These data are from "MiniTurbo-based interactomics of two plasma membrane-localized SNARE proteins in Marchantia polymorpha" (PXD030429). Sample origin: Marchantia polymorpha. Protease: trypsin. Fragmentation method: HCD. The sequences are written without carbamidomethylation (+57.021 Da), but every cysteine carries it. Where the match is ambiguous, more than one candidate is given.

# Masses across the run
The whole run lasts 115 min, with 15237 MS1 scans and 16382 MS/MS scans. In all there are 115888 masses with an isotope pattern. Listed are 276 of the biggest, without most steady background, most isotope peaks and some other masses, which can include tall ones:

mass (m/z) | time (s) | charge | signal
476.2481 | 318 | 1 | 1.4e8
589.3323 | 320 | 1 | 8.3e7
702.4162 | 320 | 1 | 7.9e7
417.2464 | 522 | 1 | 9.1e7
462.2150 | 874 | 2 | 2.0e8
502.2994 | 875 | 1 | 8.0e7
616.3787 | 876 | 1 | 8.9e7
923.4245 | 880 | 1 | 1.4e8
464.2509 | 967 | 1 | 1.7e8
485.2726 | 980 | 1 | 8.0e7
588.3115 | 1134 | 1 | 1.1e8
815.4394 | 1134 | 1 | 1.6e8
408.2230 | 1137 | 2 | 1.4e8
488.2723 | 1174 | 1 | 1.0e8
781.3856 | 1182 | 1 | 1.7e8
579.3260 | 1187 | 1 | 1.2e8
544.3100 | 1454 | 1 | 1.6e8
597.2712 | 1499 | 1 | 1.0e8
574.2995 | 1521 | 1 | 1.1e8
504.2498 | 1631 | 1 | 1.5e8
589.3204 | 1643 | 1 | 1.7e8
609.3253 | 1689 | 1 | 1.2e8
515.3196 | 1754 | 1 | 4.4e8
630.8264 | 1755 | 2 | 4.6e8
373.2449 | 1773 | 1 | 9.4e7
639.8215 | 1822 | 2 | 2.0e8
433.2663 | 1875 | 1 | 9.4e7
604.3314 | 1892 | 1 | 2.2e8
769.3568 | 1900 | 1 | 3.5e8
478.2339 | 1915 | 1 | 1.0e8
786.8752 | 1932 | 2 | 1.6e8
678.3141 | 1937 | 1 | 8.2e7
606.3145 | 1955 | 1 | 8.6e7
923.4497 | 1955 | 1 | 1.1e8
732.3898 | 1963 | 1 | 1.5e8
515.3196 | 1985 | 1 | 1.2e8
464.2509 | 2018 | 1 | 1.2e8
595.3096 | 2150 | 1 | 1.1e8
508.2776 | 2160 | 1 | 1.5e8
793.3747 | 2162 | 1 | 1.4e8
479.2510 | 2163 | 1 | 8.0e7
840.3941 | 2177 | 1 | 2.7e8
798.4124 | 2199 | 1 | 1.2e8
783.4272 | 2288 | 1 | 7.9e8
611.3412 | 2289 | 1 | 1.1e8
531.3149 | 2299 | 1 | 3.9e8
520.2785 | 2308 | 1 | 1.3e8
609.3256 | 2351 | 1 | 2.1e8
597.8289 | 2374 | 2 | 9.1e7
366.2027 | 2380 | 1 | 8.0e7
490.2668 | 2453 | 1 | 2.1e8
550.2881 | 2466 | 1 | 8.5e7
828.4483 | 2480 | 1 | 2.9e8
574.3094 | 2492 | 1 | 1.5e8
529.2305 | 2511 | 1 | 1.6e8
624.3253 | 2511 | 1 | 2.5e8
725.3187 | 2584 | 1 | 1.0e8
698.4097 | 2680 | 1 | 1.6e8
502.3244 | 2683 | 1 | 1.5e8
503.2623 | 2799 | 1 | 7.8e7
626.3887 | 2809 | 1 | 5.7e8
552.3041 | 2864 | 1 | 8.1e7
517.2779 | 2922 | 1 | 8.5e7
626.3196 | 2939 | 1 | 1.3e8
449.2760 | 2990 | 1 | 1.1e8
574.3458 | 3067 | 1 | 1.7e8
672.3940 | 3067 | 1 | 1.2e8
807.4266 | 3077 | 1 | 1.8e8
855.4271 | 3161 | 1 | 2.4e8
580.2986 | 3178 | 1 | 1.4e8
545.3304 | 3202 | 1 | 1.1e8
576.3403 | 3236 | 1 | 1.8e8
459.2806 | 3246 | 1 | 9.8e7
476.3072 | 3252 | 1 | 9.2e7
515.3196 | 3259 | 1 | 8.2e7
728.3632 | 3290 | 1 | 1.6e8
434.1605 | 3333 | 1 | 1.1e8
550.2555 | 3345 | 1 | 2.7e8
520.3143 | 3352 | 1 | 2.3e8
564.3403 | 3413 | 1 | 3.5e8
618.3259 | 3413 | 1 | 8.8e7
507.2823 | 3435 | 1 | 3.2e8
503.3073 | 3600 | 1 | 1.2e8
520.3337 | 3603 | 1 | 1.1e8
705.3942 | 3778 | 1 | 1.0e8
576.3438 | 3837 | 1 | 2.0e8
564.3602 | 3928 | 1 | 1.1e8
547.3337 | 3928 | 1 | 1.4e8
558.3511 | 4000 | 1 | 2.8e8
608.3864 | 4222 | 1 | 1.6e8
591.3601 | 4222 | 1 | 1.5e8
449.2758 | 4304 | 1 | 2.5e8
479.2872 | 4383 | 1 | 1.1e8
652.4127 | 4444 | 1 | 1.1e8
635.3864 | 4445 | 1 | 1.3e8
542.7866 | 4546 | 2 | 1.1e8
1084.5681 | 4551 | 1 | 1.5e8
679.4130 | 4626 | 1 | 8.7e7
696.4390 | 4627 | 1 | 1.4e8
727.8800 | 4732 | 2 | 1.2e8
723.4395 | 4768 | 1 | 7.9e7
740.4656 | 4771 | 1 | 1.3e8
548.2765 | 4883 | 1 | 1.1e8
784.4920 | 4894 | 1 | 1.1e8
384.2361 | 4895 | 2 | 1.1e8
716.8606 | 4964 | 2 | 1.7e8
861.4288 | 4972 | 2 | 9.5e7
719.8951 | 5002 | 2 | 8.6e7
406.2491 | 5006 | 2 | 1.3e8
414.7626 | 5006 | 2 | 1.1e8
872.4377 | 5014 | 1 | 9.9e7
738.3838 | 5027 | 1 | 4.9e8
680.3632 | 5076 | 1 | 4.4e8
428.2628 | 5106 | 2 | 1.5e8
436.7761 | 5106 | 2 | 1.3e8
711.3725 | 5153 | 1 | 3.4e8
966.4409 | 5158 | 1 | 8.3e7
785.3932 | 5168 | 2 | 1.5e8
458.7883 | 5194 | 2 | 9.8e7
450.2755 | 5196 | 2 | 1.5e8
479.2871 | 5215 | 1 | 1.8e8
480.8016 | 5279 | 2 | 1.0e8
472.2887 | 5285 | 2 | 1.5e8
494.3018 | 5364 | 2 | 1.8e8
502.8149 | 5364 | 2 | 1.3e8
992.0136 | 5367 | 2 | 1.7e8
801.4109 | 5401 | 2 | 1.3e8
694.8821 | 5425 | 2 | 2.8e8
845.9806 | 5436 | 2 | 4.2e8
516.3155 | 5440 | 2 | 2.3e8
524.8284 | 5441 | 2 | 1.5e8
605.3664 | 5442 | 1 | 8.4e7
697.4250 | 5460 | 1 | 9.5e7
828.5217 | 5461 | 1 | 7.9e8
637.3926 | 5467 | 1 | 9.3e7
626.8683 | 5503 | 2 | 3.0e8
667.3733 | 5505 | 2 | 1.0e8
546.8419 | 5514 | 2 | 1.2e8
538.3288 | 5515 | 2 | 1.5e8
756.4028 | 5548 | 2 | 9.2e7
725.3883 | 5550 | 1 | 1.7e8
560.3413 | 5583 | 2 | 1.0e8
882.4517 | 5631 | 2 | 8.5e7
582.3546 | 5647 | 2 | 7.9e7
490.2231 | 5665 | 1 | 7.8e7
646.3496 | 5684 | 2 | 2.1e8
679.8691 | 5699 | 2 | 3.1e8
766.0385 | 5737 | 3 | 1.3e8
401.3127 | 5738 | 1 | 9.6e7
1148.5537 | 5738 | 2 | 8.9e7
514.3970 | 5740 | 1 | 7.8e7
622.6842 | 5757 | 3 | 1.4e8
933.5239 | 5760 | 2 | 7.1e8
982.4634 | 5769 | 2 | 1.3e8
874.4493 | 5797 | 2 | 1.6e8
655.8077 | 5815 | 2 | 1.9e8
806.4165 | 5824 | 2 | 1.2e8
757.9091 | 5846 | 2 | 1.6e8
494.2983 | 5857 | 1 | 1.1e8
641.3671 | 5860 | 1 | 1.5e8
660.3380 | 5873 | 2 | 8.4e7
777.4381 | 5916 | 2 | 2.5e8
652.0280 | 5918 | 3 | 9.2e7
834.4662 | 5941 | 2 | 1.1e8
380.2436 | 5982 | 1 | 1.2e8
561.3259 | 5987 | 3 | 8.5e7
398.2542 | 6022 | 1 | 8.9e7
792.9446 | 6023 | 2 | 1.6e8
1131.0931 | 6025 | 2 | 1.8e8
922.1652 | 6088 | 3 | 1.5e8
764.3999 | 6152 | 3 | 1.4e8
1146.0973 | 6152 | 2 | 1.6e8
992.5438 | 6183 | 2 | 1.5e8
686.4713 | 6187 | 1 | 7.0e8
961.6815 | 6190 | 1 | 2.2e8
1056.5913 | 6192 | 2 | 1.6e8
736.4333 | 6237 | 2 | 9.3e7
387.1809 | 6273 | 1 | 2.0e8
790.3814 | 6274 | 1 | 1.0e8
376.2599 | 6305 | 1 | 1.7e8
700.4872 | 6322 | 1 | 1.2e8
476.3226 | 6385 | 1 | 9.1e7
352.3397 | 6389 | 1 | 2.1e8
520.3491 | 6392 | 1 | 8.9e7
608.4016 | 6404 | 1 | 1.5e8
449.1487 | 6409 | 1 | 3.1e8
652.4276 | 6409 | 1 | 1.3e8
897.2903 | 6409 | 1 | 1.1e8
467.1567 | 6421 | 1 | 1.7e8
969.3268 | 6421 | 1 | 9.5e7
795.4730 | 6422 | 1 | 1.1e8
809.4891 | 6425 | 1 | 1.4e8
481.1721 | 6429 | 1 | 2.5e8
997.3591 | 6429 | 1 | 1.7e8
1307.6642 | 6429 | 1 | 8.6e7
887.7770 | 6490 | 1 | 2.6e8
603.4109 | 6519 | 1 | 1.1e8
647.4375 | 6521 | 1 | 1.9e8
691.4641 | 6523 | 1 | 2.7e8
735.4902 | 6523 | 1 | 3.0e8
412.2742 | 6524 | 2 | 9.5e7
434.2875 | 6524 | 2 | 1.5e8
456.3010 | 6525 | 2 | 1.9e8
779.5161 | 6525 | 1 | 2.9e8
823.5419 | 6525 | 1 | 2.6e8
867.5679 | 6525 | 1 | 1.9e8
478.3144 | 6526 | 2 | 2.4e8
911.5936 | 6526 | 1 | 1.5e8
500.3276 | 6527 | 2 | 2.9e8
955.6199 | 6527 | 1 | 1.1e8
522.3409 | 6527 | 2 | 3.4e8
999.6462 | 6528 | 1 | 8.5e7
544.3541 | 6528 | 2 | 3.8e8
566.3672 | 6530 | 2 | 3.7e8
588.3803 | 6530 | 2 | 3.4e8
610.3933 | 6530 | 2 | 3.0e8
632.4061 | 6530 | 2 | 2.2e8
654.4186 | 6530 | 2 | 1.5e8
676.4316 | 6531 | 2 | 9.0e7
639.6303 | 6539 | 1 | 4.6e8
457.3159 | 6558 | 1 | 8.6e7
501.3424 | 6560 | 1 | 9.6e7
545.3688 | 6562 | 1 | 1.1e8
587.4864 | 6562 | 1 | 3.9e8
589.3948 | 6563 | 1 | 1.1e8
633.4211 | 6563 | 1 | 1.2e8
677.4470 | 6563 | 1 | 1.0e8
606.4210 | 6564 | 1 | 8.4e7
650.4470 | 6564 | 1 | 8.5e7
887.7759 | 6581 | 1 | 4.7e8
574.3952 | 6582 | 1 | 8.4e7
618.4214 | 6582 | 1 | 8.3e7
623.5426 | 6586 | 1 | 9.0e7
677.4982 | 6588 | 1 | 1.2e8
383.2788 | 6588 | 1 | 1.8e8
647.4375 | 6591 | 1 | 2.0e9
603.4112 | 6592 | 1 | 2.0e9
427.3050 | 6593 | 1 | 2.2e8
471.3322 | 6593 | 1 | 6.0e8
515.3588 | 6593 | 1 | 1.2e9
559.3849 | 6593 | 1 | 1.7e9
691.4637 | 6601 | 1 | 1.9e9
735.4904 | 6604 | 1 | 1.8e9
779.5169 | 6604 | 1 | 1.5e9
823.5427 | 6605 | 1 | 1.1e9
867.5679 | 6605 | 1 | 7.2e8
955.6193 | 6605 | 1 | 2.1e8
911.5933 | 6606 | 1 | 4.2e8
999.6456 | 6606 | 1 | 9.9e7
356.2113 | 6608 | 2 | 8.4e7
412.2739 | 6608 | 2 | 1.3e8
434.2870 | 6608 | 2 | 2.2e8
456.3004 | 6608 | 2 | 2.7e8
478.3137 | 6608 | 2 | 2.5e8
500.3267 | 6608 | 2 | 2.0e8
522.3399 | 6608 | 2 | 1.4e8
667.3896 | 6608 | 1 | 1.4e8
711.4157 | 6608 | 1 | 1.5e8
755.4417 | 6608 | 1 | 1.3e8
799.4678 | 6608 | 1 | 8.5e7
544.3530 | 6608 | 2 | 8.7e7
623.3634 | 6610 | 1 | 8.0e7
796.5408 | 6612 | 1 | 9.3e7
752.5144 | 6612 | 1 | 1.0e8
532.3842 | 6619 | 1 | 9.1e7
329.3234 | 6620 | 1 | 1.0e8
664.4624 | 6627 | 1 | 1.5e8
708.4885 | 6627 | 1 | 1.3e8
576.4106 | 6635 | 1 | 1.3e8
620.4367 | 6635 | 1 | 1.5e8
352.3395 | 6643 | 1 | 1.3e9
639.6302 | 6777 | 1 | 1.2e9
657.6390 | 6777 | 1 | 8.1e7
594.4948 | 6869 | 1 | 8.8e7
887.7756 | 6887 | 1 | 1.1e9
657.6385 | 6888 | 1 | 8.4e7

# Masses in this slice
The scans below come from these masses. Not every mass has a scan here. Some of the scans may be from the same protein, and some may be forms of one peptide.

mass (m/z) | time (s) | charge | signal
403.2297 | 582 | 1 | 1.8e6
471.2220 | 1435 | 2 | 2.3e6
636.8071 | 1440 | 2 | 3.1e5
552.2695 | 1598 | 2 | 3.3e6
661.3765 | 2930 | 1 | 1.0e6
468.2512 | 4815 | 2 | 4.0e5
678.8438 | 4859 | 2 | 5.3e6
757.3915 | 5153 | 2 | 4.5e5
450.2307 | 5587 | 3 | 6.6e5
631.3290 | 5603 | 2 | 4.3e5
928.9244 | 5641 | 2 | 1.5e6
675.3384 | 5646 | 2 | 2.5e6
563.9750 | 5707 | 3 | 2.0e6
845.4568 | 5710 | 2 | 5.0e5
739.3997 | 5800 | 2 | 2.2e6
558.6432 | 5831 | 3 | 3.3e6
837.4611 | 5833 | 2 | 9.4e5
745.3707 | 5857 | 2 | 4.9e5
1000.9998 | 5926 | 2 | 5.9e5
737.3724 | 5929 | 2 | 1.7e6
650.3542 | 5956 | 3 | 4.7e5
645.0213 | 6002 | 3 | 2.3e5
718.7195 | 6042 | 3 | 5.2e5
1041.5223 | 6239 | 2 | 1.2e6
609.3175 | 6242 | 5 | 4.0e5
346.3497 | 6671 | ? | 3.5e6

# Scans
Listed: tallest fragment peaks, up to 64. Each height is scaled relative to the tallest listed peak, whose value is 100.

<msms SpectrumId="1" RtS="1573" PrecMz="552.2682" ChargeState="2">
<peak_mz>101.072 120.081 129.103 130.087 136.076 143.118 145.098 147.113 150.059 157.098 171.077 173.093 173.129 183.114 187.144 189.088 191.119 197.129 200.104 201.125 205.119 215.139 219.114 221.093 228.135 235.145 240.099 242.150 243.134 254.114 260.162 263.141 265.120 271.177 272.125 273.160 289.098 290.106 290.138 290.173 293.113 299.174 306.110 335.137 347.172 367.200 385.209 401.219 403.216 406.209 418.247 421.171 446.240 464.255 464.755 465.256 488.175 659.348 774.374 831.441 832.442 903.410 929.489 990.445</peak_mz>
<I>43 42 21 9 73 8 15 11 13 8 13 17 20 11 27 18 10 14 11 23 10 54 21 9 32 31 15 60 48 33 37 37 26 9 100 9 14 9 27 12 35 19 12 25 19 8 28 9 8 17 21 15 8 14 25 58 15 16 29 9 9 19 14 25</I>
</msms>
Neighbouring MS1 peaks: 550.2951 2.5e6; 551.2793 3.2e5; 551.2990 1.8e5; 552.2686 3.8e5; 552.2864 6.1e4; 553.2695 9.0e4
Fragment matches: 101.072 Q immonium, 173.129 a2, 183.114 b2-H2O, 201.125 b2, 271.177 y2-NH3, 659.348 y5, 774.374 y6, 903.410 y7, 990.445 y8
Likeliest peptide: LSEDQENLR
Confidence: 90%
Protein: V-type proton ATPase subunit C (AXG93_523s1180, A0A176VX99)

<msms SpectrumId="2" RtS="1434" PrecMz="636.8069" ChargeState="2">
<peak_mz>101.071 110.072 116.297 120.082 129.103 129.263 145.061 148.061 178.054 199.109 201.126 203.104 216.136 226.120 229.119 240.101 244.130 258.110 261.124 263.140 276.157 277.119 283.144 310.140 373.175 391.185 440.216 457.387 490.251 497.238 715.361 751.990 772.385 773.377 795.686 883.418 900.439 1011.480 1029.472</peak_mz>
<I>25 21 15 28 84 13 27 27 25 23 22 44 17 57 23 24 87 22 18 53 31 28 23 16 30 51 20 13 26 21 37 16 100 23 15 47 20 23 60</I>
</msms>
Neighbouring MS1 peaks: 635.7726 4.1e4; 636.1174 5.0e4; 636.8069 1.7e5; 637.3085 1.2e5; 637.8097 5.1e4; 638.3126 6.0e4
Fragment matches: 101.071 Q immonium, 145.061 b2, 148.061 y1, 201.126 int VE-CO, 216.136 a3, 226.120 b3-H2O, 229.119 int VE, 240.101 int EQ-H2O, 244.130 b3, 258.110 int EQ, 276.157 y2, 373.175 b4, 391.185 y3, 440.216 int PQVD, 490.251 y4, 715.361 y6, 772.385 y7, 883.418 y8-NH3, 900.439 y8, 1011.480 y9-H2O, 1029.472 y9
Likeliest peptide: SGVEQGPQVDKE
Confidence: 99%
Protein: Aldehyde dehydrogenase domain-containing protein (AXG93_3825s1230, A0A176W9A7)

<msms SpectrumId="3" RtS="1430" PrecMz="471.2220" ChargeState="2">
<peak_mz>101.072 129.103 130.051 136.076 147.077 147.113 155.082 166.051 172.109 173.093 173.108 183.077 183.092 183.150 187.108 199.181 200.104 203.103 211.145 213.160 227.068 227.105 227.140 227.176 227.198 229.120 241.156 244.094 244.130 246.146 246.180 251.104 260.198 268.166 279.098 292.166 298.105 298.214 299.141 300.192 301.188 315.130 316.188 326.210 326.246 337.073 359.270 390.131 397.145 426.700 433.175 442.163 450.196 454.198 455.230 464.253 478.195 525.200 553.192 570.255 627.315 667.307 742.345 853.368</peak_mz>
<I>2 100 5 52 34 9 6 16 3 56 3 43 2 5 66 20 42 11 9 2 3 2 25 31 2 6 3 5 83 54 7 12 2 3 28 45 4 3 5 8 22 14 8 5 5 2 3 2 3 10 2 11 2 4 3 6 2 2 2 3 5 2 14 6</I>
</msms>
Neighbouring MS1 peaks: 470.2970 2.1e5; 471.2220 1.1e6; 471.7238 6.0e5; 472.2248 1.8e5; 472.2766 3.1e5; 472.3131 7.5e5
Fragment matches: 101.072 Q immonium, 136.076 Y immonium, 155.082 y2-H2O, 172.109 a2, 173.093 y2, 183.077 b2-NH3, 200.104 b2, 298.105 b3-NH3, 301.188 y3, 315.130 b3, 426.700 y7-H2O(2+), 442.163 int DYY, 455.230 int YYK, 464.253 y4, 478.195 b4, 570.255 int DYYK, 627.315 y5, 742.345 y6, 853.368 y7-NH3
Likeliest peptide: AQDYYKPG
Confidence: 99%
Protein: Chlorophyll a-b binding protein, chloroplastic (AXG93_948s1250, A0A176VHT1)

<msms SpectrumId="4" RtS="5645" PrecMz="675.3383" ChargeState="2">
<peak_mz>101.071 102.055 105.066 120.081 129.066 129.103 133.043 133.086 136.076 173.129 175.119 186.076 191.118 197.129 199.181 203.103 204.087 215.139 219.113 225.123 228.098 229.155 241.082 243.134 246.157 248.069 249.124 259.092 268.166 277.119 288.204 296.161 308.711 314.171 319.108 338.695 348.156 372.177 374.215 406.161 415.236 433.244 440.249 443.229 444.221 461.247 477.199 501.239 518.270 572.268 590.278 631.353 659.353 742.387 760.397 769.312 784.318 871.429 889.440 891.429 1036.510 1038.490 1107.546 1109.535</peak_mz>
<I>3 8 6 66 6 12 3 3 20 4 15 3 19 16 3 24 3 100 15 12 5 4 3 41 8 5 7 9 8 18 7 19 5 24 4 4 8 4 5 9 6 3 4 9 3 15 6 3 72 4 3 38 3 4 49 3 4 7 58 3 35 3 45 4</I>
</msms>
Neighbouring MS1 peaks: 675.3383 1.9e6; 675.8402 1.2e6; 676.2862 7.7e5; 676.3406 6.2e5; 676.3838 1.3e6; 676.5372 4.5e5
Fragment matches: 102.055 E immonium, 120.081 F immonium, 175.119 y1, 191.118 int AF-CO, 215.139 a2, 219.113 int AF, 225.123 b2-H2O, 243.134 b2, 296.161 b3-H2O, 314.171 b3, 348.156 int EAF, 433.244 a4, 443.229 b4-H2O, 461.247 b4, 871.429 y6-H2O, 889.440 y6, 1036.510 y7, 1107.546 y8
Likeliest peptide: LEAFFWFFSR
Confidence: 45%
Protein: Uncharacterized protein (AXG93_4893s1070, A0A176WJL2), if the peptide is right

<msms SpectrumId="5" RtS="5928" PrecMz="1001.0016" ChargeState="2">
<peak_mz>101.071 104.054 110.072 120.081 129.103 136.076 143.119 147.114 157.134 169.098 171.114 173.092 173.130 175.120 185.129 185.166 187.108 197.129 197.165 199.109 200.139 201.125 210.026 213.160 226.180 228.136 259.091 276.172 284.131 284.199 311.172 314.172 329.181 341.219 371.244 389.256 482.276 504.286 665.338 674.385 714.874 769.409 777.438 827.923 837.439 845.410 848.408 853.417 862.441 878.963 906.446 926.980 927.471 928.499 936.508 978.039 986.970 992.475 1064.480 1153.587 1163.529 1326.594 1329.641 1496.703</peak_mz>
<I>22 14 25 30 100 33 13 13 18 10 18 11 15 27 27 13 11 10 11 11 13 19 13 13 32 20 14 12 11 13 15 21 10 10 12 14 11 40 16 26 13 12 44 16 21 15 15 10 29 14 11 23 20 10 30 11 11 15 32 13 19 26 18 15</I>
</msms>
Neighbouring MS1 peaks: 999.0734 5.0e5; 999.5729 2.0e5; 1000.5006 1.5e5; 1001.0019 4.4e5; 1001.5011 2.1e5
Fragment matches: 120.081 F immonium, 136.076 Y immonium, 259.091 y2-H2O, 276.172 b2, 329.181 int GSIA, 371.244 b3-H2O, 389.256 b3, 504.286 b4, 674.385 b6, 769.409 b14(2+), 837.439 b7, 848.408 y8, 862.441 b16(2+), 926.980 b17(2+), 936.508 b8, 1064.480 y10, 1163.529 y11, 1326.594 y12, 1496.703 y14
Likeliest peptide: KFLDGIYVSEKGSIADEE as its M+1 isotope
Confidence: 99%
Protein: Large ribosomal subunit protein uL6 alpha-beta domain-containing protein (AXG93_1913s1940, A0A176WLA8)

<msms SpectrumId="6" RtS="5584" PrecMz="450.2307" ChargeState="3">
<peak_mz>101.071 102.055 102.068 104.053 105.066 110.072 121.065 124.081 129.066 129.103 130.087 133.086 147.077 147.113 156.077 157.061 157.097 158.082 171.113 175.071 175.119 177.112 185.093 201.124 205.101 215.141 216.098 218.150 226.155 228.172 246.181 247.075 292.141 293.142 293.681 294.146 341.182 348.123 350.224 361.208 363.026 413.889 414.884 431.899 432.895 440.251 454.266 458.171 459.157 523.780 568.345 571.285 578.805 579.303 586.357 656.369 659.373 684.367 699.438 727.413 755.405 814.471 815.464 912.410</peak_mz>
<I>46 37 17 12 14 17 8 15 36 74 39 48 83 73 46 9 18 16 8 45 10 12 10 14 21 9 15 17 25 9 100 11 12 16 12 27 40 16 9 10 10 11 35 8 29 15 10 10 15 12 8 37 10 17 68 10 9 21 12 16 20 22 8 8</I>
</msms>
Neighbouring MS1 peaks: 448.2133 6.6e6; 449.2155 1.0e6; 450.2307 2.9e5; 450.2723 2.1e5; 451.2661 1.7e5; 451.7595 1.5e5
Fragment matches: 101.071 Q immonium, 104.053 M immonium, 129.103 y1-H2O, 130.087 y1-NH3, 147.077 a2, 147.113 y1, 157.061 b2-H2O, 175.071 b2, 228.172 y2-H2O, 246.181 y2, 293.681 y5(2+), 341.182 int PKD, 348.123 int TMD, 350.224 y6(2+), 361.208 y3, 440.251 int PKDV, 454.266 int DIPK, 523.780 y9(2+), 568.345 y5-H2O, 578.805 y10-H2O(2+), 579.303 y10-NH3(2+), 586.357 y5, 699.438 y6, 814.471 y7
Likeliest peptide: SSQTMDIPKDVK
Confidence: 99%
Protein: Large ribosomal subunit protein uL6 alpha-beta domain-containing protein (AXG93_1913s1940, A0A176WLA8)

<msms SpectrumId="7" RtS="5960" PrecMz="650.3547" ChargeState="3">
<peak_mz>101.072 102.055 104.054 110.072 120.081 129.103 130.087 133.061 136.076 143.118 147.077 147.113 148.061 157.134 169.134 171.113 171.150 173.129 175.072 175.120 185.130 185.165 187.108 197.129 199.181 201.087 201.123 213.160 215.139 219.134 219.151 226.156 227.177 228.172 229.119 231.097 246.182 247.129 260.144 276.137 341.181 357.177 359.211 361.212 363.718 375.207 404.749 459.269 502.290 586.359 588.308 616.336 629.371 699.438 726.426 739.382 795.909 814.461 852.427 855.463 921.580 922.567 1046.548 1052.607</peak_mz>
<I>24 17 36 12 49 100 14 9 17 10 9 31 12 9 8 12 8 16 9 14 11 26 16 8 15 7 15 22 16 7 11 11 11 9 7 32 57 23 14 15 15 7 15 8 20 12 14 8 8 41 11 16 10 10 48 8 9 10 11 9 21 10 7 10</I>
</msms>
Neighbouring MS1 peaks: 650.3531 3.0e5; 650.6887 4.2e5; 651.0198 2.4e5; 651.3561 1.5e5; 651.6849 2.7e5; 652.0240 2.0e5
Compared with scan 6, the neutral mass is about 600.37 Da heavier. The peaks in common include scan 6's y1, y2, y3, y5, y6 and y7.
Fragment matches: 101.072 Q immonium, 104.054 M immonium, 129.103 y1-H2O, 130.087 y1-NH3, 147.113 y1, 228.172 y2-H2O, 246.182 y2, 260.144 b2, 341.181 int PKD, 359.211 b3, 361.212 y3, 586.359 y5, 699.438 y6, 739.382 y13(2+), 795.909 y14(2+), 814.461 y7, 852.427 b15(2+)
Likeliest peptide: MKVILSSQTM[Oxidation]DIPKDVK
Confidence: 70%
Could also be: M[Oxidation]KVILSSQTMDIPKDVK (30%)
Localization is not certain.
Protein: Large ribosomal subunit protein uL6 alpha-beta domain-containing protein (AXG93_1913s1940, A0A176WLA8)

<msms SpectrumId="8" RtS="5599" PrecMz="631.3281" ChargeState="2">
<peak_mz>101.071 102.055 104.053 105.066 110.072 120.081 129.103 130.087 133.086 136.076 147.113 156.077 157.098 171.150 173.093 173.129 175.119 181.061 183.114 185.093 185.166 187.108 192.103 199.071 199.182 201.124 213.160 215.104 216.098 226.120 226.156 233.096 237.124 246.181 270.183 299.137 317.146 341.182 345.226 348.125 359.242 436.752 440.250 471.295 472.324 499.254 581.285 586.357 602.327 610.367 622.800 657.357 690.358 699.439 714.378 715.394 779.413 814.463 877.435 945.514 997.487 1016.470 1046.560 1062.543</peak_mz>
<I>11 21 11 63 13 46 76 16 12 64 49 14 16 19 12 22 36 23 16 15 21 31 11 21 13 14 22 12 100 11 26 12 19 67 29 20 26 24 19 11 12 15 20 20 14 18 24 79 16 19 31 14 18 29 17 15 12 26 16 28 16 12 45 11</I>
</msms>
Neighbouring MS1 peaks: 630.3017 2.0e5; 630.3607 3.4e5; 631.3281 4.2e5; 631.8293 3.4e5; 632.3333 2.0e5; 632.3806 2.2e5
Relative to scan 6, the neutral mass is about 87.03 Da lighter. Shared peaks include scan 6's y1, y2, y5, y6 and y7.
Fragment matches: 101.071 Q immonium, 104.053 M immonium, 129.103 y1-H2O, 130.087 y1-NH3, 147.113 y1, 199.071 b2-NH3, 216.098 b2, 246.181 y2, 299.137 b3-H2O, 317.146 b3, 341.182 int PKD, 348.125 int TMD, 440.250 int PKDV, 471.295 y4-H2O, 586.357 y5, 699.439 y6, 814.463 y7, 945.514 y8, 1016.470 b9, 1046.560 y9
Likeliest peptide: SQTMDIPKDVK
Confidence: 99%
Protein: Large ribosomal subunit protein uL6 alpha-beta domain-containing protein (AXG93_1913s1940, A0A176WLA8)

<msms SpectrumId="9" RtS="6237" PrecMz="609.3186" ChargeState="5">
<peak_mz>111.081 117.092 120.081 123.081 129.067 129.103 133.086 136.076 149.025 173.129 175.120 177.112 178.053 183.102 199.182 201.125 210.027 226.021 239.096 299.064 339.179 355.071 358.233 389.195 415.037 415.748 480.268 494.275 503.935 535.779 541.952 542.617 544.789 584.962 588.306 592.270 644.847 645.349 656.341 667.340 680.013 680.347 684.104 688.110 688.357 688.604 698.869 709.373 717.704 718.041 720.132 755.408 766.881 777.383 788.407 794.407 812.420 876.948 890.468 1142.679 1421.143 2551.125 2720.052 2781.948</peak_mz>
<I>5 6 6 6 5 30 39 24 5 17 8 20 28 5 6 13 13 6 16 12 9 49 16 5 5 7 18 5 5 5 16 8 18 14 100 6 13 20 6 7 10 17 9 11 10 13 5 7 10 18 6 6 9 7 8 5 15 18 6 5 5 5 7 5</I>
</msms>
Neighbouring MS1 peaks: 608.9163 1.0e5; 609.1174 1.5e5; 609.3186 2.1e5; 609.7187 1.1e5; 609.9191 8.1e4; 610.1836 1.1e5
Fragment matches: no ion series assigned
Likeliest peptide: no confident match

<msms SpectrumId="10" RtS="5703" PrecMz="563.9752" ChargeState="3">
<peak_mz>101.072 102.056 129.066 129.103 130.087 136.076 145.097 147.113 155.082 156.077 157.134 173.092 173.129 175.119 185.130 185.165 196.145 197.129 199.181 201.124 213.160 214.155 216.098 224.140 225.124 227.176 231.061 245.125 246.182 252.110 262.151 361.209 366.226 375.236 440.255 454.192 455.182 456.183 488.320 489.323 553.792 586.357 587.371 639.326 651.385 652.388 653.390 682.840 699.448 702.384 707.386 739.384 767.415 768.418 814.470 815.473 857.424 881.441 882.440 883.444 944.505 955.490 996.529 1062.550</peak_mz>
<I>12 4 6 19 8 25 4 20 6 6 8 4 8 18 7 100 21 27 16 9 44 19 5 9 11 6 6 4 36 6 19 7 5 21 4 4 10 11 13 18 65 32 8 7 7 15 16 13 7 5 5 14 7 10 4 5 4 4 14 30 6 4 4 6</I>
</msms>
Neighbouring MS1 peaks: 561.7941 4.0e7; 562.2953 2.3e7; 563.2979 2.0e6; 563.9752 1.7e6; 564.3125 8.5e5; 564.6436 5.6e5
Compared with scan 6, the neutral mass is about 341.23 Da heavier. Recurring here: that scan's y1, y2, y3, y5, y6 and y7.
Fragment matches: 101.072 Q immonium, 129.103 y1-H2O, 130.087 y1-NH3, 147.113 y1, 185.165 a2, 213.160 b2, 246.182 y2, 361.209 y3, 440.255 int PKDV, 586.357 y5, 639.326 y11(2+), 682.840 y12(2+), 699.448 y6, 707.386 y13-CH4SO(2+), 739.384 y13(2+), 814.470 y7, 1062.550 y9
Likeliest peptide: VILSSQTM[Oxidation]DIPKDVK
Confidence: 99%
Protein: Large ribosomal subunit protein uL6 alpha-beta domain-containing protein (AXG93_1913s1940, A0A176WLA8)

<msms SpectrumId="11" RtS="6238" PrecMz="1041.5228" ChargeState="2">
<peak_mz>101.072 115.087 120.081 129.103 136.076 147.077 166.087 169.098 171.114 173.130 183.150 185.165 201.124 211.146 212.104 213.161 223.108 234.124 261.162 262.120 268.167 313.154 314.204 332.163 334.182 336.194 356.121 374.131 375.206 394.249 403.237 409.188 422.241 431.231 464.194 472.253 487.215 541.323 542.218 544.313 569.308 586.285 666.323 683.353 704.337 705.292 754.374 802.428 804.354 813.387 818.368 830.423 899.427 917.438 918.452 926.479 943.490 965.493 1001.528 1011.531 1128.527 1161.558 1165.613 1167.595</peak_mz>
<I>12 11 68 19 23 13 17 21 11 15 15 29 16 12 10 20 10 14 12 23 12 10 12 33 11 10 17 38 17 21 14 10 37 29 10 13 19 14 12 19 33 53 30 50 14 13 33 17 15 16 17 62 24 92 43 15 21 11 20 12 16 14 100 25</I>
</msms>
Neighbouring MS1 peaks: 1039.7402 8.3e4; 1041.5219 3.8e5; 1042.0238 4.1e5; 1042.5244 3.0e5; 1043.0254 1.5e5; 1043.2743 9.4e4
Fragment matches: 120.081 F immonium, 136.076 Y immonium, 166.087 y1, 185.165 a2, 212.104 int PGG, 213.161 b2, 223.108 y2, 268.167 int GPL, 332.163 int PAY, 336.194 y3, 375.206 int LFN, 409.188 int FNF, 422.241 int PGGPL, 569.308 int PGGPLF, 586.285 b7, 754.374 b9, 899.427 b10-H2O, 917.438 b10, 1011.531 y9, 1128.527 b13, 1165.613 y11
Likeliest peptide: VLGGSGDPAYPGGPLFNFLGF
Confidence: 90%
Protein: Chlorophyll a-b binding protein, chloroplastic (AXG93_948s1250, A0A176VHT1)

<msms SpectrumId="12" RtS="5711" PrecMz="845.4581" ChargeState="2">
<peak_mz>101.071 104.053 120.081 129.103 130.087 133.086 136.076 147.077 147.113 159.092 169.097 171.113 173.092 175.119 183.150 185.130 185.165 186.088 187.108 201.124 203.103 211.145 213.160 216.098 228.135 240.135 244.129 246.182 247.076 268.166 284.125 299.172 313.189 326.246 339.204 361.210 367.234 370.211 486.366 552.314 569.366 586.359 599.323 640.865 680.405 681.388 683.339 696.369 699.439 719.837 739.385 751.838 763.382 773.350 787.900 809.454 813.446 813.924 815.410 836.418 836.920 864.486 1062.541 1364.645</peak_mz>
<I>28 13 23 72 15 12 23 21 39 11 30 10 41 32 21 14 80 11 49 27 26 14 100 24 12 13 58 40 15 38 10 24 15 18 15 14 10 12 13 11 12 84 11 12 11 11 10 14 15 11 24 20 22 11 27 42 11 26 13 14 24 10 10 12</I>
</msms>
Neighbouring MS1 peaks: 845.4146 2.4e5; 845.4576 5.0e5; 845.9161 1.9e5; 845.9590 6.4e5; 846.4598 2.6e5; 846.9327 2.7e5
Same neutral mass as scan 10, at another charge and at about the same time. Shared peaks include that scan's b2, y1, y2, y3, y5, y6, y9 and y13(2+).
Fragment matches: 101.071 Q immonium, 104.053 M immonium, 129.103 y1-H2O, 130.087 y1-NH3, 147.113 y1, 185.165 a2, 213.160 b2, 246.182 y2, 326.246 b3, 361.210 y3, 586.359 y5, 699.439 y6, 739.385 y13(2+), 1062.541 y9
Likeliest peptide: VILSSQTM[Oxidation]DIPKDVK
Confidence: 99%
Protein: Large ribosomal subunit protein uL6 alpha-beta domain-containing protein (AXG93_1913s1940, A0A176WLA8)

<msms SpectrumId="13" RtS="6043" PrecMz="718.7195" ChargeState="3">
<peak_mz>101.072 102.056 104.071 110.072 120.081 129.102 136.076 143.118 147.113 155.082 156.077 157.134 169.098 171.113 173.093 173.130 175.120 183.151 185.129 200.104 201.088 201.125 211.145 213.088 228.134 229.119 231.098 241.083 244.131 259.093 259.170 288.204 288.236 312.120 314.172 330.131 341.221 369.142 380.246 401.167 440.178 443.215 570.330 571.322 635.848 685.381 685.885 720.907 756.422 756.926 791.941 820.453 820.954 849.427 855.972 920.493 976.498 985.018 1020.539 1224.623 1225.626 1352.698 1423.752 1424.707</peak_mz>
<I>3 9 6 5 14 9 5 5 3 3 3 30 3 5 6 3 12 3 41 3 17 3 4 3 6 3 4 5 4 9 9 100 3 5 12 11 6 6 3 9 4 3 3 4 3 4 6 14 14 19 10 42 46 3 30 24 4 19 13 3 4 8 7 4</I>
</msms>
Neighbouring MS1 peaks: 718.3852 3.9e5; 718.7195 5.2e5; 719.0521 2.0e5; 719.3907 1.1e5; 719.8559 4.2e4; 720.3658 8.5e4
Fragment matches: 102.056 E immonium, 143.118 int AV-CO, 157.134 a2, 169.098 int PA, 171.113 int AV, 173.093 int AE-CO, 175.120 y1, 185.129 b2, 200.104 int AGA, 201.088 int AE, 201.125 int DI-CO, 229.119 int DI, 231.098 int EE-CO, 241.083 int EE-H2O, 259.093 int EE, 288.204 y2, 312.120 int AEE-H2O, 314.172 b3, 330.131 int AEE, 401.167 int AEEA, 443.215 b4, 570.330 y10(2+), 571.322 y5, 635.848 y11(2+), 685.381 y12(2+), 685.885 y12(2+) M+1, 720.907 y13(2+), 756.422 y14(2+), 756.926 y14(2+) M+1, 791.941 y15(2+), 820.453 y16(2+), 820.954 y16(2+) M+1, 855.972 y17(2+), 920.493 y18(2+), 976.498 y19-NH3(2+), 985.018 y19(2+), 1020.539 y20(2+)
Likeliest peptide: IAEEAGAAAVMALERVPADIR as its M+1 isotope
Confidence: 99%
Protein: pyridoxal 5'-phosphate synthase (glutamine hydrolyzing) (AXG93_2590s1040, A0A176VQC0)

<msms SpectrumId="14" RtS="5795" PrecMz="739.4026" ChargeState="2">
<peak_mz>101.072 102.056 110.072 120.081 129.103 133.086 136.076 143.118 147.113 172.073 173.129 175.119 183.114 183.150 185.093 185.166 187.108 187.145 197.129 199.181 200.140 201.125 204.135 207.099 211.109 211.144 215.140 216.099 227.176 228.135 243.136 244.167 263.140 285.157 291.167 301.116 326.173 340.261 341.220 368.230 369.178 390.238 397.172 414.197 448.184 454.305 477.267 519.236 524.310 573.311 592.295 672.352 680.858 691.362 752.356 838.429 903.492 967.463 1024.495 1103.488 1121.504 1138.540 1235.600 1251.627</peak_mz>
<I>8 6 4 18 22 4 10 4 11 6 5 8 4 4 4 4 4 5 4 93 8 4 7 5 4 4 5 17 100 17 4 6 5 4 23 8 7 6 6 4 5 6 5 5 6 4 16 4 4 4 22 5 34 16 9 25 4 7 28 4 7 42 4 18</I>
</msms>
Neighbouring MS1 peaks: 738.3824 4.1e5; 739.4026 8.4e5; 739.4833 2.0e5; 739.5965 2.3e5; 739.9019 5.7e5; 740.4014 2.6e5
Fragment matches: 102.056 E immonium, 120.081 F immonium, 129.103 y1-H2O, 147.113 y1, 172.073 int NG, 187.108 y2-NH3, 199.181 a2, 200.140 int IN-CO, 204.135 y2, 227.176 b2, 228.135 int IN, 285.157 int ING, 291.167 y3, 301.116 int NGE, 340.261 b3, 341.220 int LIN, 390.238 y4, 414.197 int INGE, 448.184 int NGEF, 454.305 b4, 477.267 y5, 592.295 y6, 691.362 y7, 838.429 y8, 967.463 y9, 1024.495 y10, 1121.504 y11-NH3, 1138.540 y11, 1251.627 y12
Likeliest peptide: LLINGEFVDSVSGK
Confidence: 99%
Protein: Aldehyde dehydrogenase domain-containing protein (AXG93_3825s1230, A0A176W9A7)

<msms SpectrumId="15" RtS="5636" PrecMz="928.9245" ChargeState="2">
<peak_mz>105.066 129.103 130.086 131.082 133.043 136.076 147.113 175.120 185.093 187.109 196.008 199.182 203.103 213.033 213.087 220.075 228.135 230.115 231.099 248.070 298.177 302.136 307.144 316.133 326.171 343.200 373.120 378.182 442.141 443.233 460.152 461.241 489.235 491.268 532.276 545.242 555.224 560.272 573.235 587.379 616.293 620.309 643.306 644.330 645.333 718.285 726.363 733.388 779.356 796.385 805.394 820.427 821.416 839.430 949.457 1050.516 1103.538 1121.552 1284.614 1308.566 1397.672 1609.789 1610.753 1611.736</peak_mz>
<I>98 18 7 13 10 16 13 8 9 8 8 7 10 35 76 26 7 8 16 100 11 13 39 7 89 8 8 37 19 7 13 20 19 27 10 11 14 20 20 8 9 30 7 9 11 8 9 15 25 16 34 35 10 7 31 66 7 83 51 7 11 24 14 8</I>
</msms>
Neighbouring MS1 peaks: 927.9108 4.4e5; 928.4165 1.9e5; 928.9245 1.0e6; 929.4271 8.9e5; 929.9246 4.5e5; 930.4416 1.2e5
Fragment matches: 129.103 y1-H2O, 130.086 y1-NH3, 133.043 C(cam) immonium, 136.076 Y immonium, 147.113 y1, 185.093 int PD-CO, 203.103 int TE-CO, 213.087 int PD, 220.075 a2, 231.099 int TE, 248.070 b2, 302.136 int ATE, 307.144 y2, 326.171 int PDL, 373.120 int CPD, 378.182 y3, 442.141 b4-H2O, 460.152 b4, 489.235 int PDLY, 491.268 y4, 545.242 a5, 555.224 b5-H2O, 560.272 int PDLYA, 573.235 b5, 620.309 y5, 718.285 b6-H2O, 733.388 y6, 796.385 y14-H2O(2+), 805.394 y14(2+), 820.427 y7, 949.457 y8, 1050.516 y9, 1103.538 y10-H2O, 1121.552 y10, 1284.614 y11, 1609.789 y14
Likeliest peptide: SCPDLYATESIELACK
Confidence: 99%
Protein: Aspergillus nuclease S1 (Mp_4g07150, A0AAF6B7B6)

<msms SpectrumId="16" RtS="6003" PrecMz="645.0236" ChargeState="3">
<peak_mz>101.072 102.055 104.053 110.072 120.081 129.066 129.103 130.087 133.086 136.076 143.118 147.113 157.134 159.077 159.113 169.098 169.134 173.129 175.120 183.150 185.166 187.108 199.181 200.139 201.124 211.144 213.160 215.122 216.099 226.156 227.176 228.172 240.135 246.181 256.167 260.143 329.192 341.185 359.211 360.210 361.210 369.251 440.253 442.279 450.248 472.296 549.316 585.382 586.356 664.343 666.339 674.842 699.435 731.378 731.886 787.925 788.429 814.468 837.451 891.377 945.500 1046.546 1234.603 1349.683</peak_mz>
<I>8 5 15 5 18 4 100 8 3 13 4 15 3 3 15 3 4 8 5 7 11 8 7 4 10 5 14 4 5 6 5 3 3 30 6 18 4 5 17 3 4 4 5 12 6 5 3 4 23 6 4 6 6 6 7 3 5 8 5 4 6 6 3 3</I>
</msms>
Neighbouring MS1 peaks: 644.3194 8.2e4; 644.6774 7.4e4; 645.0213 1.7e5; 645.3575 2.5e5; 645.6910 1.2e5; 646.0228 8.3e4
Compared with scan 6, the neutral mass is about 584.38 Da heavier. The peaks in common include scan 6's y1, y2, y3, y5, y6 and y7.
Fragment matches: 101.072 Q immonium, 104.053 M immonium, 129.103 y1-H2O, 130.087 y1-NH3, 147.113 y1, 228.172 y2-H2O, 246.181 y2, 260.143 b2, 341.185 int PKD, 359.211 b3, 361.210 y3, 440.253 int PKDV, 472.296 b4, 585.382 b5, 586.356 y5, 666.339 y12-NH3(2+), 674.842 y12(2+), 699.435 y6, 731.378 y13(2+), 731.886 y13(2+) M+1, 787.925 y14(2+), 788.429 y14(2+) M+1, 814.468 y7, 837.451 y15(2+), 945.500 y8, 1046.546 y9, 1234.603 b11
Likeliest peptide: MKVILSSQTMDIPKDVK
Confidence: 99%
Protein: Large ribosomal subunit protein uL6 alpha-beta domain-containing protein (AXG93_1913s1940, A0A176WLA8)

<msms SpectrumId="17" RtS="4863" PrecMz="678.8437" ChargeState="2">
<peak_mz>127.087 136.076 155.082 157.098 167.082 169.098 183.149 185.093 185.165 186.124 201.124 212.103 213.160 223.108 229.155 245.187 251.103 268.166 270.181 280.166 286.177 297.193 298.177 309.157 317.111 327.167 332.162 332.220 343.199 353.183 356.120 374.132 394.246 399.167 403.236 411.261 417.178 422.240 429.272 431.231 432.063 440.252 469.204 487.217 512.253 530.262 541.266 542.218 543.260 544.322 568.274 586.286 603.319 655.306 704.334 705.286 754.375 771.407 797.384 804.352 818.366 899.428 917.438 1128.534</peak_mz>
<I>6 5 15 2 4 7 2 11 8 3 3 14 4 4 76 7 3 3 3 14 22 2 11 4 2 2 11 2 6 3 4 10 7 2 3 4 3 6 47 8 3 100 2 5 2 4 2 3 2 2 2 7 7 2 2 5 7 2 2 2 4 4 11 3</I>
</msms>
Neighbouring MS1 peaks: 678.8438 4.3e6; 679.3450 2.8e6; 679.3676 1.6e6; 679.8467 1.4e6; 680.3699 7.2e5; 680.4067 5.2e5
Relative to scan 11, the neutral mass is about 725.36 Da lighter. The peaks in common include scan 11's b2, b7, b9, b10 and b13. Moved by the same mass: scan 11's y9 to 286.177 (y3 here), y11 to 440.252 (y5 here).
Fragment matches: 127.087 int PG-CO, 136.076 Y immonium, 155.082 int PG, 169.098 int PA, 185.165 a2, 212.103 int PGG, 213.160 b2, 229.155 y2, 268.166 y3-H2O, 270.181 b3, 286.177 y3, 309.157 int PGGP, 317.111 int GSGD, 332.162 int PAY, 343.199 y4, 440.252 y5, 543.260 int PAYPGG, 568.274 b7-H2O, 586.286 b7, 603.319 y6, 754.375 b9, 771.407 y8, 899.428 b10-H2O, 917.438 b10, 1128.534 b13
Likeliest peptide: VLGGSGDPAYPGGPL
Confidence: 99%
Protein: Chlorophyll a-b binding protein, chloroplastic (AXG93_948s1250, A0A176VHT1)

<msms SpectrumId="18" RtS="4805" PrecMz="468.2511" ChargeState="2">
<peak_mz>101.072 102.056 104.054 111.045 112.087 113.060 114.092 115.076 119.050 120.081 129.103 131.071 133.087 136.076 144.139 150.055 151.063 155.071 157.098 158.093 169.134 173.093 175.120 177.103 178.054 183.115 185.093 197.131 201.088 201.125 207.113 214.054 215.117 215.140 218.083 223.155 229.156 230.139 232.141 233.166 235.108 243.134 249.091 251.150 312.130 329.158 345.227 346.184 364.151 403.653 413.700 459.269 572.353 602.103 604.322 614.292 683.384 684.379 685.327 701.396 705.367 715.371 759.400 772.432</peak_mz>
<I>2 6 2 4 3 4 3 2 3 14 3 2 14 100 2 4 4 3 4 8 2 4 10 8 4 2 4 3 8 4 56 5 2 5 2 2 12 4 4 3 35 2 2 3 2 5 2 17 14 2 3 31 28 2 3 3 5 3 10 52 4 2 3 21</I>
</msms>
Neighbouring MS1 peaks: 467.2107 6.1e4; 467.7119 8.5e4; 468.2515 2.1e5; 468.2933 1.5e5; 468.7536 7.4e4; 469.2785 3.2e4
Fragment matches: 102.056 E immonium, 112.087 R-NH3 immonium, 136.076 Y immonium, 158.093 y1-NH3, 173.093 int AE-CO, 175.120 y1, 201.088 int AE, 207.113 a2, 215.117 y2-NH3, 215.140 int EI-CO, 230.139 y4(2+), 232.141 y2, 235.108 b2, 243.134 int EI, 329.158 y3-NH3, 346.184 y3, 364.151 b3, 459.269 y4, 572.353 y5, 683.384 y6-H2O, 701.396 y6, 772.432 y7
Likeliest peptide: YAEIINGR
Confidence: 99%
Protein: Chlorophyll a-b binding protein, chloroplastic (AXG93_948s1250, A0A176VHT1)

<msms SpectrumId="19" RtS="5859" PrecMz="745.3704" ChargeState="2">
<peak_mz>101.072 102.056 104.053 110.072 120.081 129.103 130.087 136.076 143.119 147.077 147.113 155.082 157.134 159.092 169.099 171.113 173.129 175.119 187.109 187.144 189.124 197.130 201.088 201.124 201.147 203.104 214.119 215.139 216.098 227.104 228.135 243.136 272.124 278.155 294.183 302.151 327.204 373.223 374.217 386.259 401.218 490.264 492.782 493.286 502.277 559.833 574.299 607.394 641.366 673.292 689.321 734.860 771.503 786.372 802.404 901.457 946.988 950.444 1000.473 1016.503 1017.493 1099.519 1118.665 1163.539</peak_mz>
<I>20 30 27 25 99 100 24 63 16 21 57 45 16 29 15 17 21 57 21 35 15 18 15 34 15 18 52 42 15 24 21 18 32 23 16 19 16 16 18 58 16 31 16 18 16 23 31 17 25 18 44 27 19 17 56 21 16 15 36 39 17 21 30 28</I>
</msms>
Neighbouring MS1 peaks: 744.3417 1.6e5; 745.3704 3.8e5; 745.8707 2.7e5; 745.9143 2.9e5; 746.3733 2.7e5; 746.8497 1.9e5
Fragment matches: 101.072 Q immonium, 102.056 E immonium, 104.053 M immonium, 175.119 y1, 214.119 b3, 327.204 b4, 374.217 y3, 574.299 y5, 689.321 y6, 802.404 y7, 1016.503 y9, 1163.539 y10
Likeliest peptide: GGVIM[Oxidation]DVIDAEQAR
Confidence: 99%
Protein: pyridoxal 5'-phosphate synthase (glutamine hydrolyzing) (AXG93_2590s1040, A0A176VQC0)

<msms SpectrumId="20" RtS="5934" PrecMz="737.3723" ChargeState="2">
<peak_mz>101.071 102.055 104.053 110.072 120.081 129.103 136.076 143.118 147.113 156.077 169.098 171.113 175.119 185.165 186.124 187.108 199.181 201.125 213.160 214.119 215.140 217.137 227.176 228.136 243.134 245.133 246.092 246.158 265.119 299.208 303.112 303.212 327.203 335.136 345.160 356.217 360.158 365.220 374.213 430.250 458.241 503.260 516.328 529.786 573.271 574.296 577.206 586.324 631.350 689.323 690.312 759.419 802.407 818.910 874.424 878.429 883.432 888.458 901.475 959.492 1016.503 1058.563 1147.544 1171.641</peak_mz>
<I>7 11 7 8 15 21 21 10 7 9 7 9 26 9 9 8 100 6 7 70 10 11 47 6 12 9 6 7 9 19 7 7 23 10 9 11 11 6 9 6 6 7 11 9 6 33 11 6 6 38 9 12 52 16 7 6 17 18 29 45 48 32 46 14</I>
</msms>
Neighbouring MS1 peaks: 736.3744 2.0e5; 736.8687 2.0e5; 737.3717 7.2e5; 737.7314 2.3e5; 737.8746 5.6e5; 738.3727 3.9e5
Relative to scan 19, the neutral mass is about 16.00 Da lighter. The peaks in common include scan 19's b3, b4, y1, y3, y5, y6, y7 and y9. Shifted by that mass: scan 19's y10 to 1147.544.
Fragment matches: 101.071 Q immonium, 102.055 E immonium, 104.053 M immonium, 175.119 y1, 186.124 a3, 214.119 b3, 246.158 y2, 299.208 a4, 327.203 b4, 360.158 int IMD, 374.213 y3, 430.250 a5, 458.241 b5, 503.260 y4, 573.271 b6, 574.296 y5, 689.323 y6, 802.407 y7, 901.475 y8, 1016.503 y9, 1147.544 y10
Likeliest peptide: GGVIMDVIDAEQAR
Confidence: 99%
Protein: pyridoxal 5'-phosphate synthase (glutamine hydrolyzing) (AXG93_2590s1040, A0A176VQC0)

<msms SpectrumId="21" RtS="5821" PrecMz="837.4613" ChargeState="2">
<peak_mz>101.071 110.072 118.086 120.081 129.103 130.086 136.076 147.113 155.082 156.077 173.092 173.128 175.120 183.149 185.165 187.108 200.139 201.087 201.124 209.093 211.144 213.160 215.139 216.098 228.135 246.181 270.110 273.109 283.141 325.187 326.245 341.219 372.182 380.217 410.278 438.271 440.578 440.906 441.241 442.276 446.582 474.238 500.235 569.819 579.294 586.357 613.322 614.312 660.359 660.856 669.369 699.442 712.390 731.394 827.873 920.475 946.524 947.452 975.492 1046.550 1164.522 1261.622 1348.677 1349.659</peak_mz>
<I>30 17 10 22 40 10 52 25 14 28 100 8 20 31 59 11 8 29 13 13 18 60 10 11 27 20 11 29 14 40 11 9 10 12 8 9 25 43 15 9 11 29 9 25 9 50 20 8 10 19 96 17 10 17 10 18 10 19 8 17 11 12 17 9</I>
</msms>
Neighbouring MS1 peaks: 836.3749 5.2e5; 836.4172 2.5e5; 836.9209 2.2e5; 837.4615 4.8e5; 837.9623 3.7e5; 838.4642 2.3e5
Relative to scan 12, the neutral mass is about 15.99 Da lighter. Shared peaks include scan 12's b2, b3, y1, y2, y5 and y6. Shifted by that mass, divided by the ion's charge: that scan's y9 to 1046.550, y13(2+) to 731.394.
Fragment matches: 101.071 Q immonium, 129.103 y1-H2O, 130.086 y1-NH3, 147.113 y1, 185.165 a2, 213.160 b2, 246.181 y2, 326.245 b3, 579.294 y10-NH3(2+), 586.357 y5, 699.442 y6, 712.390 b7-NH3, 731.394 y13(2+), 975.492 b9, 1046.550 y9, 1348.677 y12
Likeliest peptide: VILSSQTMDIPKDVK
Confidence: 99%
Protein: Large ribosomal subunit protein uL6 alpha-beta domain-containing protein (AXG93_1913s1940, A0A176WLA8)

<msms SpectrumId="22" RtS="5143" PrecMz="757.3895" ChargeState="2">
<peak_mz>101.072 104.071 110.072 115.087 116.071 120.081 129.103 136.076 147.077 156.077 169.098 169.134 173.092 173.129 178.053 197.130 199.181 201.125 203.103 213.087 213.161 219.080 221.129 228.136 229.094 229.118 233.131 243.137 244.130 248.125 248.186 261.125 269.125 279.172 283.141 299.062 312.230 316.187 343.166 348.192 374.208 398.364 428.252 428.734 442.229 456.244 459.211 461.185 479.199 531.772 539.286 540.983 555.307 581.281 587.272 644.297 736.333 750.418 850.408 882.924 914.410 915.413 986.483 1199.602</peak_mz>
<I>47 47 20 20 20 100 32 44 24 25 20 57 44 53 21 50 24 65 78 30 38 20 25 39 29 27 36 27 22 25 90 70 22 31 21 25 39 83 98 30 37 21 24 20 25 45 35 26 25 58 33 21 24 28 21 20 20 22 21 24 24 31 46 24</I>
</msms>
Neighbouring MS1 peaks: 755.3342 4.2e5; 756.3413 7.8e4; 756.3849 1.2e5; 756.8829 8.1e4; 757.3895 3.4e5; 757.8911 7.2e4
Fragment matches: 201.125 y2-H2O, 228.136 b2, 316.187 y3, 343.166 b3, 428.252 a4, 456.244 b4, 555.307 b5
Likeliest peptide: INDLVNATLEDPVT
Confidence: 65%
Protein: CTLH domain-containing protein (Mp_6g15330, A0AAF6BSA6), if the peptide is right

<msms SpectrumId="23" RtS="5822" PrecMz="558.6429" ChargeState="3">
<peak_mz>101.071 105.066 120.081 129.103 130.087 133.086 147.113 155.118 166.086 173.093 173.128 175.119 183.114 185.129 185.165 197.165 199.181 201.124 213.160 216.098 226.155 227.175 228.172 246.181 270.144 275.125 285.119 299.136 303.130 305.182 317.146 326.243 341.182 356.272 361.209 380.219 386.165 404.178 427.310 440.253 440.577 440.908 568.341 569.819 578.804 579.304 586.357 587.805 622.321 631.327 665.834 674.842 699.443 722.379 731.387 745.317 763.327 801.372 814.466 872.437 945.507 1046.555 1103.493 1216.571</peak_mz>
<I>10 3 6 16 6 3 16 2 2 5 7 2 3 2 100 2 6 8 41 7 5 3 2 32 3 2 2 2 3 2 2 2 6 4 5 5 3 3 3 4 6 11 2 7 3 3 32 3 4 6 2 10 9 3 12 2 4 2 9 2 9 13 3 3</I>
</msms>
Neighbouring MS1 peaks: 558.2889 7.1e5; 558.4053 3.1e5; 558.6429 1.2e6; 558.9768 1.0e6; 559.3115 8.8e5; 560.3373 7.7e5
The same neutral mass as scan 21, in a different charge state and at about the same time. The peaks in common include that scan's b2, b3, y1, y2, y5, y6, y9 and y13(2+).
Fragment matches: 101.071 Q immonium, 129.103 y1-H2O, 130.087 y1-NH3, 147.113 y1, 173.128 int LS-CO, 183.114 int LS-H2O, 185.165 a2, 199.181 int IL-CO, 201.124 int LS, 213.160 b2, 216.098 int SQ, 226.155 int PK, 227.175 int IL, 228.172 y2-H2O, 246.181 y2, 285.119 int SSQ-H2O, 299.136 int SQT-H2O, 303.130 int SSQ, 317.146 int SQT, 326.243 b3, 341.182 int PKD, 361.209 y3, 404.178 int SSQT, 440.253 int PKDV, 568.341 y5-H2O, 578.804 y10-H2O(2+), 579.304 y10-H2O(2+) M+1, 586.357 y5, 587.805 y10(2+), 622.321 y11-H2O(2+), 631.327 y11(2+), 665.834 y12-H2O(2+), 674.842 y12(2+), 699.443 y6, 722.379 y13-H2O(2+), 731.387 y13(2+), 814.466 y7, 945.507 y8, 1046.555 y9
Likeliest peptide: VILSSQTMDIPKDVK
Confidence: 99%
Protein: Large ribosomal subunit protein uL6 alpha-beta domain-containing protein (AXG93_1913s1940, A0A176WLA8)

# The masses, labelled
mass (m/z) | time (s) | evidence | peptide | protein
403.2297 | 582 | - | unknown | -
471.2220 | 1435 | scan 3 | AQDYYKPG | Chlorophyll a-b binding protein, chloroplastic (A0A176VHT1)
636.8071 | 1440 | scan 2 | SGVEQGPQVDKE | Aldehyde dehydrogenase domain-containing protein (A0A176W9A7)
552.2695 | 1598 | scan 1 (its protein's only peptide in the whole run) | LSEDQENLR | V-type proton ATPase subunit C (A0A176VX99) (rests on one peptide)
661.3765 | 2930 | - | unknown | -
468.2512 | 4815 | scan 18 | YAEIINGR | Chlorophyll a-b binding protein, chloroplastic (A0A176VHT1)
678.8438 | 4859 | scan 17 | VLGGSGDPAYPGGPL | Chlorophyll a-b binding protein, chloroplastic (A0A176VHT1)
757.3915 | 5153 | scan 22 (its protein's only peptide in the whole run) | INDLVNATLEDPVT (uncertain) | CTLH domain-containing protein (A0AAF6BSA6), if the peptide is right (rests on one peptide)
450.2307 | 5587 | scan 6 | SSQTMDIPKDVK | Large ribosomal subunit protein uL6 alpha-beta domain-containing protein (A0A176WLA8)
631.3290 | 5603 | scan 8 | SQTMDIPKDVK | Large ribosomal subunit protein uL6 alpha-beta domain-containing protein (A0A176WLA8)
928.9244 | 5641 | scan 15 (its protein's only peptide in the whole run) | SCPDLYATESIELACK | Aspergillus nuclease S1 (A0AAF6B7B6) (rests on one peptide)
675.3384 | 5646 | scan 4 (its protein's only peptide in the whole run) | LEAFFWFFSR (only a guess) | Uncharacterized protein (A0A176WJL2), if the peptide is right (rests on one peptide)
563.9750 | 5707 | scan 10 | VILSSQTM[Oxidation]DIPKDVK | Large ribosomal subunit protein uL6 alpha-beta domain-containing protein (A0A176WLA8)
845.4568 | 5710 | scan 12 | VILSSQTM[Oxidation]DIPKDVK | Large ribosomal subunit protein uL6 alpha-beta domain-containing protein (A0A176WLA8)
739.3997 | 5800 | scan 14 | LLINGEFVDSVSGK | Aldehyde dehydrogenase domain-containing protein (A0A176W9A7)
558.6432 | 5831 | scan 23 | VILSSQTMDIPKDVK | Large ribosomal subunit protein uL6 alpha-beta domain-containing protein (A0A176WLA8)
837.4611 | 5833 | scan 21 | VILSSQTMDIPKDVK | Large ribosomal subunit protein uL6 alpha-beta domain-containing protein (A0A176WLA8)
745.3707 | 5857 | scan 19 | GGVIM[Oxidation]DVIDAEQAR | pyridoxal 5'-phosphate synthase (glutamine hydrolyzing) (A0A176VQC0)
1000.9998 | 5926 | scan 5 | KFLDGIYVSEKGSIADEE as its M+1 isotope | Large ribosomal subunit protein uL6 alpha-beta domain-containing protein (A0A176WLA8)
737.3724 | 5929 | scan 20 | GGVIMDVIDAEQAR | pyridoxal 5'-phosphate synthase (glutamine hydrolyzing) (A0A176VQC0)
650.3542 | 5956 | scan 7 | MKVILSSQTM[Oxidation]DIPKDVK (site uncertain) | Large ribosomal subunit protein uL6 alpha-beta domain-containing protein (A0A176WLA8)
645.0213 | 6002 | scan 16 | MKVILSSQTMDIPKDVK | Large ribosomal subunit protein uL6 alpha-beta domain-containing protein (A0A176WLA8)
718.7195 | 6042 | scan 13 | IAEEAGAAAVMALERVPADIR as its M+1 isotope | pyridoxal 5'-phosphate synthase (glutamine hydrolyzing) (A0A176VQC0)
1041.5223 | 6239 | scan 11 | VLGGSGDPAYPGGPLFNFLGF | Chlorophyll a-b binding protein, chloroplastic (A0A176VHT1)
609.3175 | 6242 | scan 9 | unknown | -
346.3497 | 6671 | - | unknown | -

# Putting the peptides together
- Scans 2 and 14: 2 peptides of Aldehyde dehydrogenase domain-containing protein (AXG93_3825s1230, A0A176W9A7). These scans cover residues 76-89 and 390-401 of its 554 residues.
- Scans 3, 11, 17 and 18: 4 peptides of Chlorophyll a-b binding protein, chloroplastic (AXG93_948s1250, A0A176VHT1). These scans cover residues 104-111, 177-184 and 197-217 of its 279 residues.
- Scans 5, 6, 7, 8, 10, 12, 16, 21 and 23: 5 peptides of Large ribosomal subunit protein uL6 alpha-beta domain-containing protein (AXG93_1913s1940, A0A176WLA8). These scans cover residues 1-17 and 175-192 of its 192 residues.
- Scans 13, 19 and 20: 2 peptides of pyridoxal 5'-phosphate synthase (glutamine hydrolyzing) (AXG93_2590s1040, A0A176VQC0). These scans cover residues 35-69 of its 383 residues.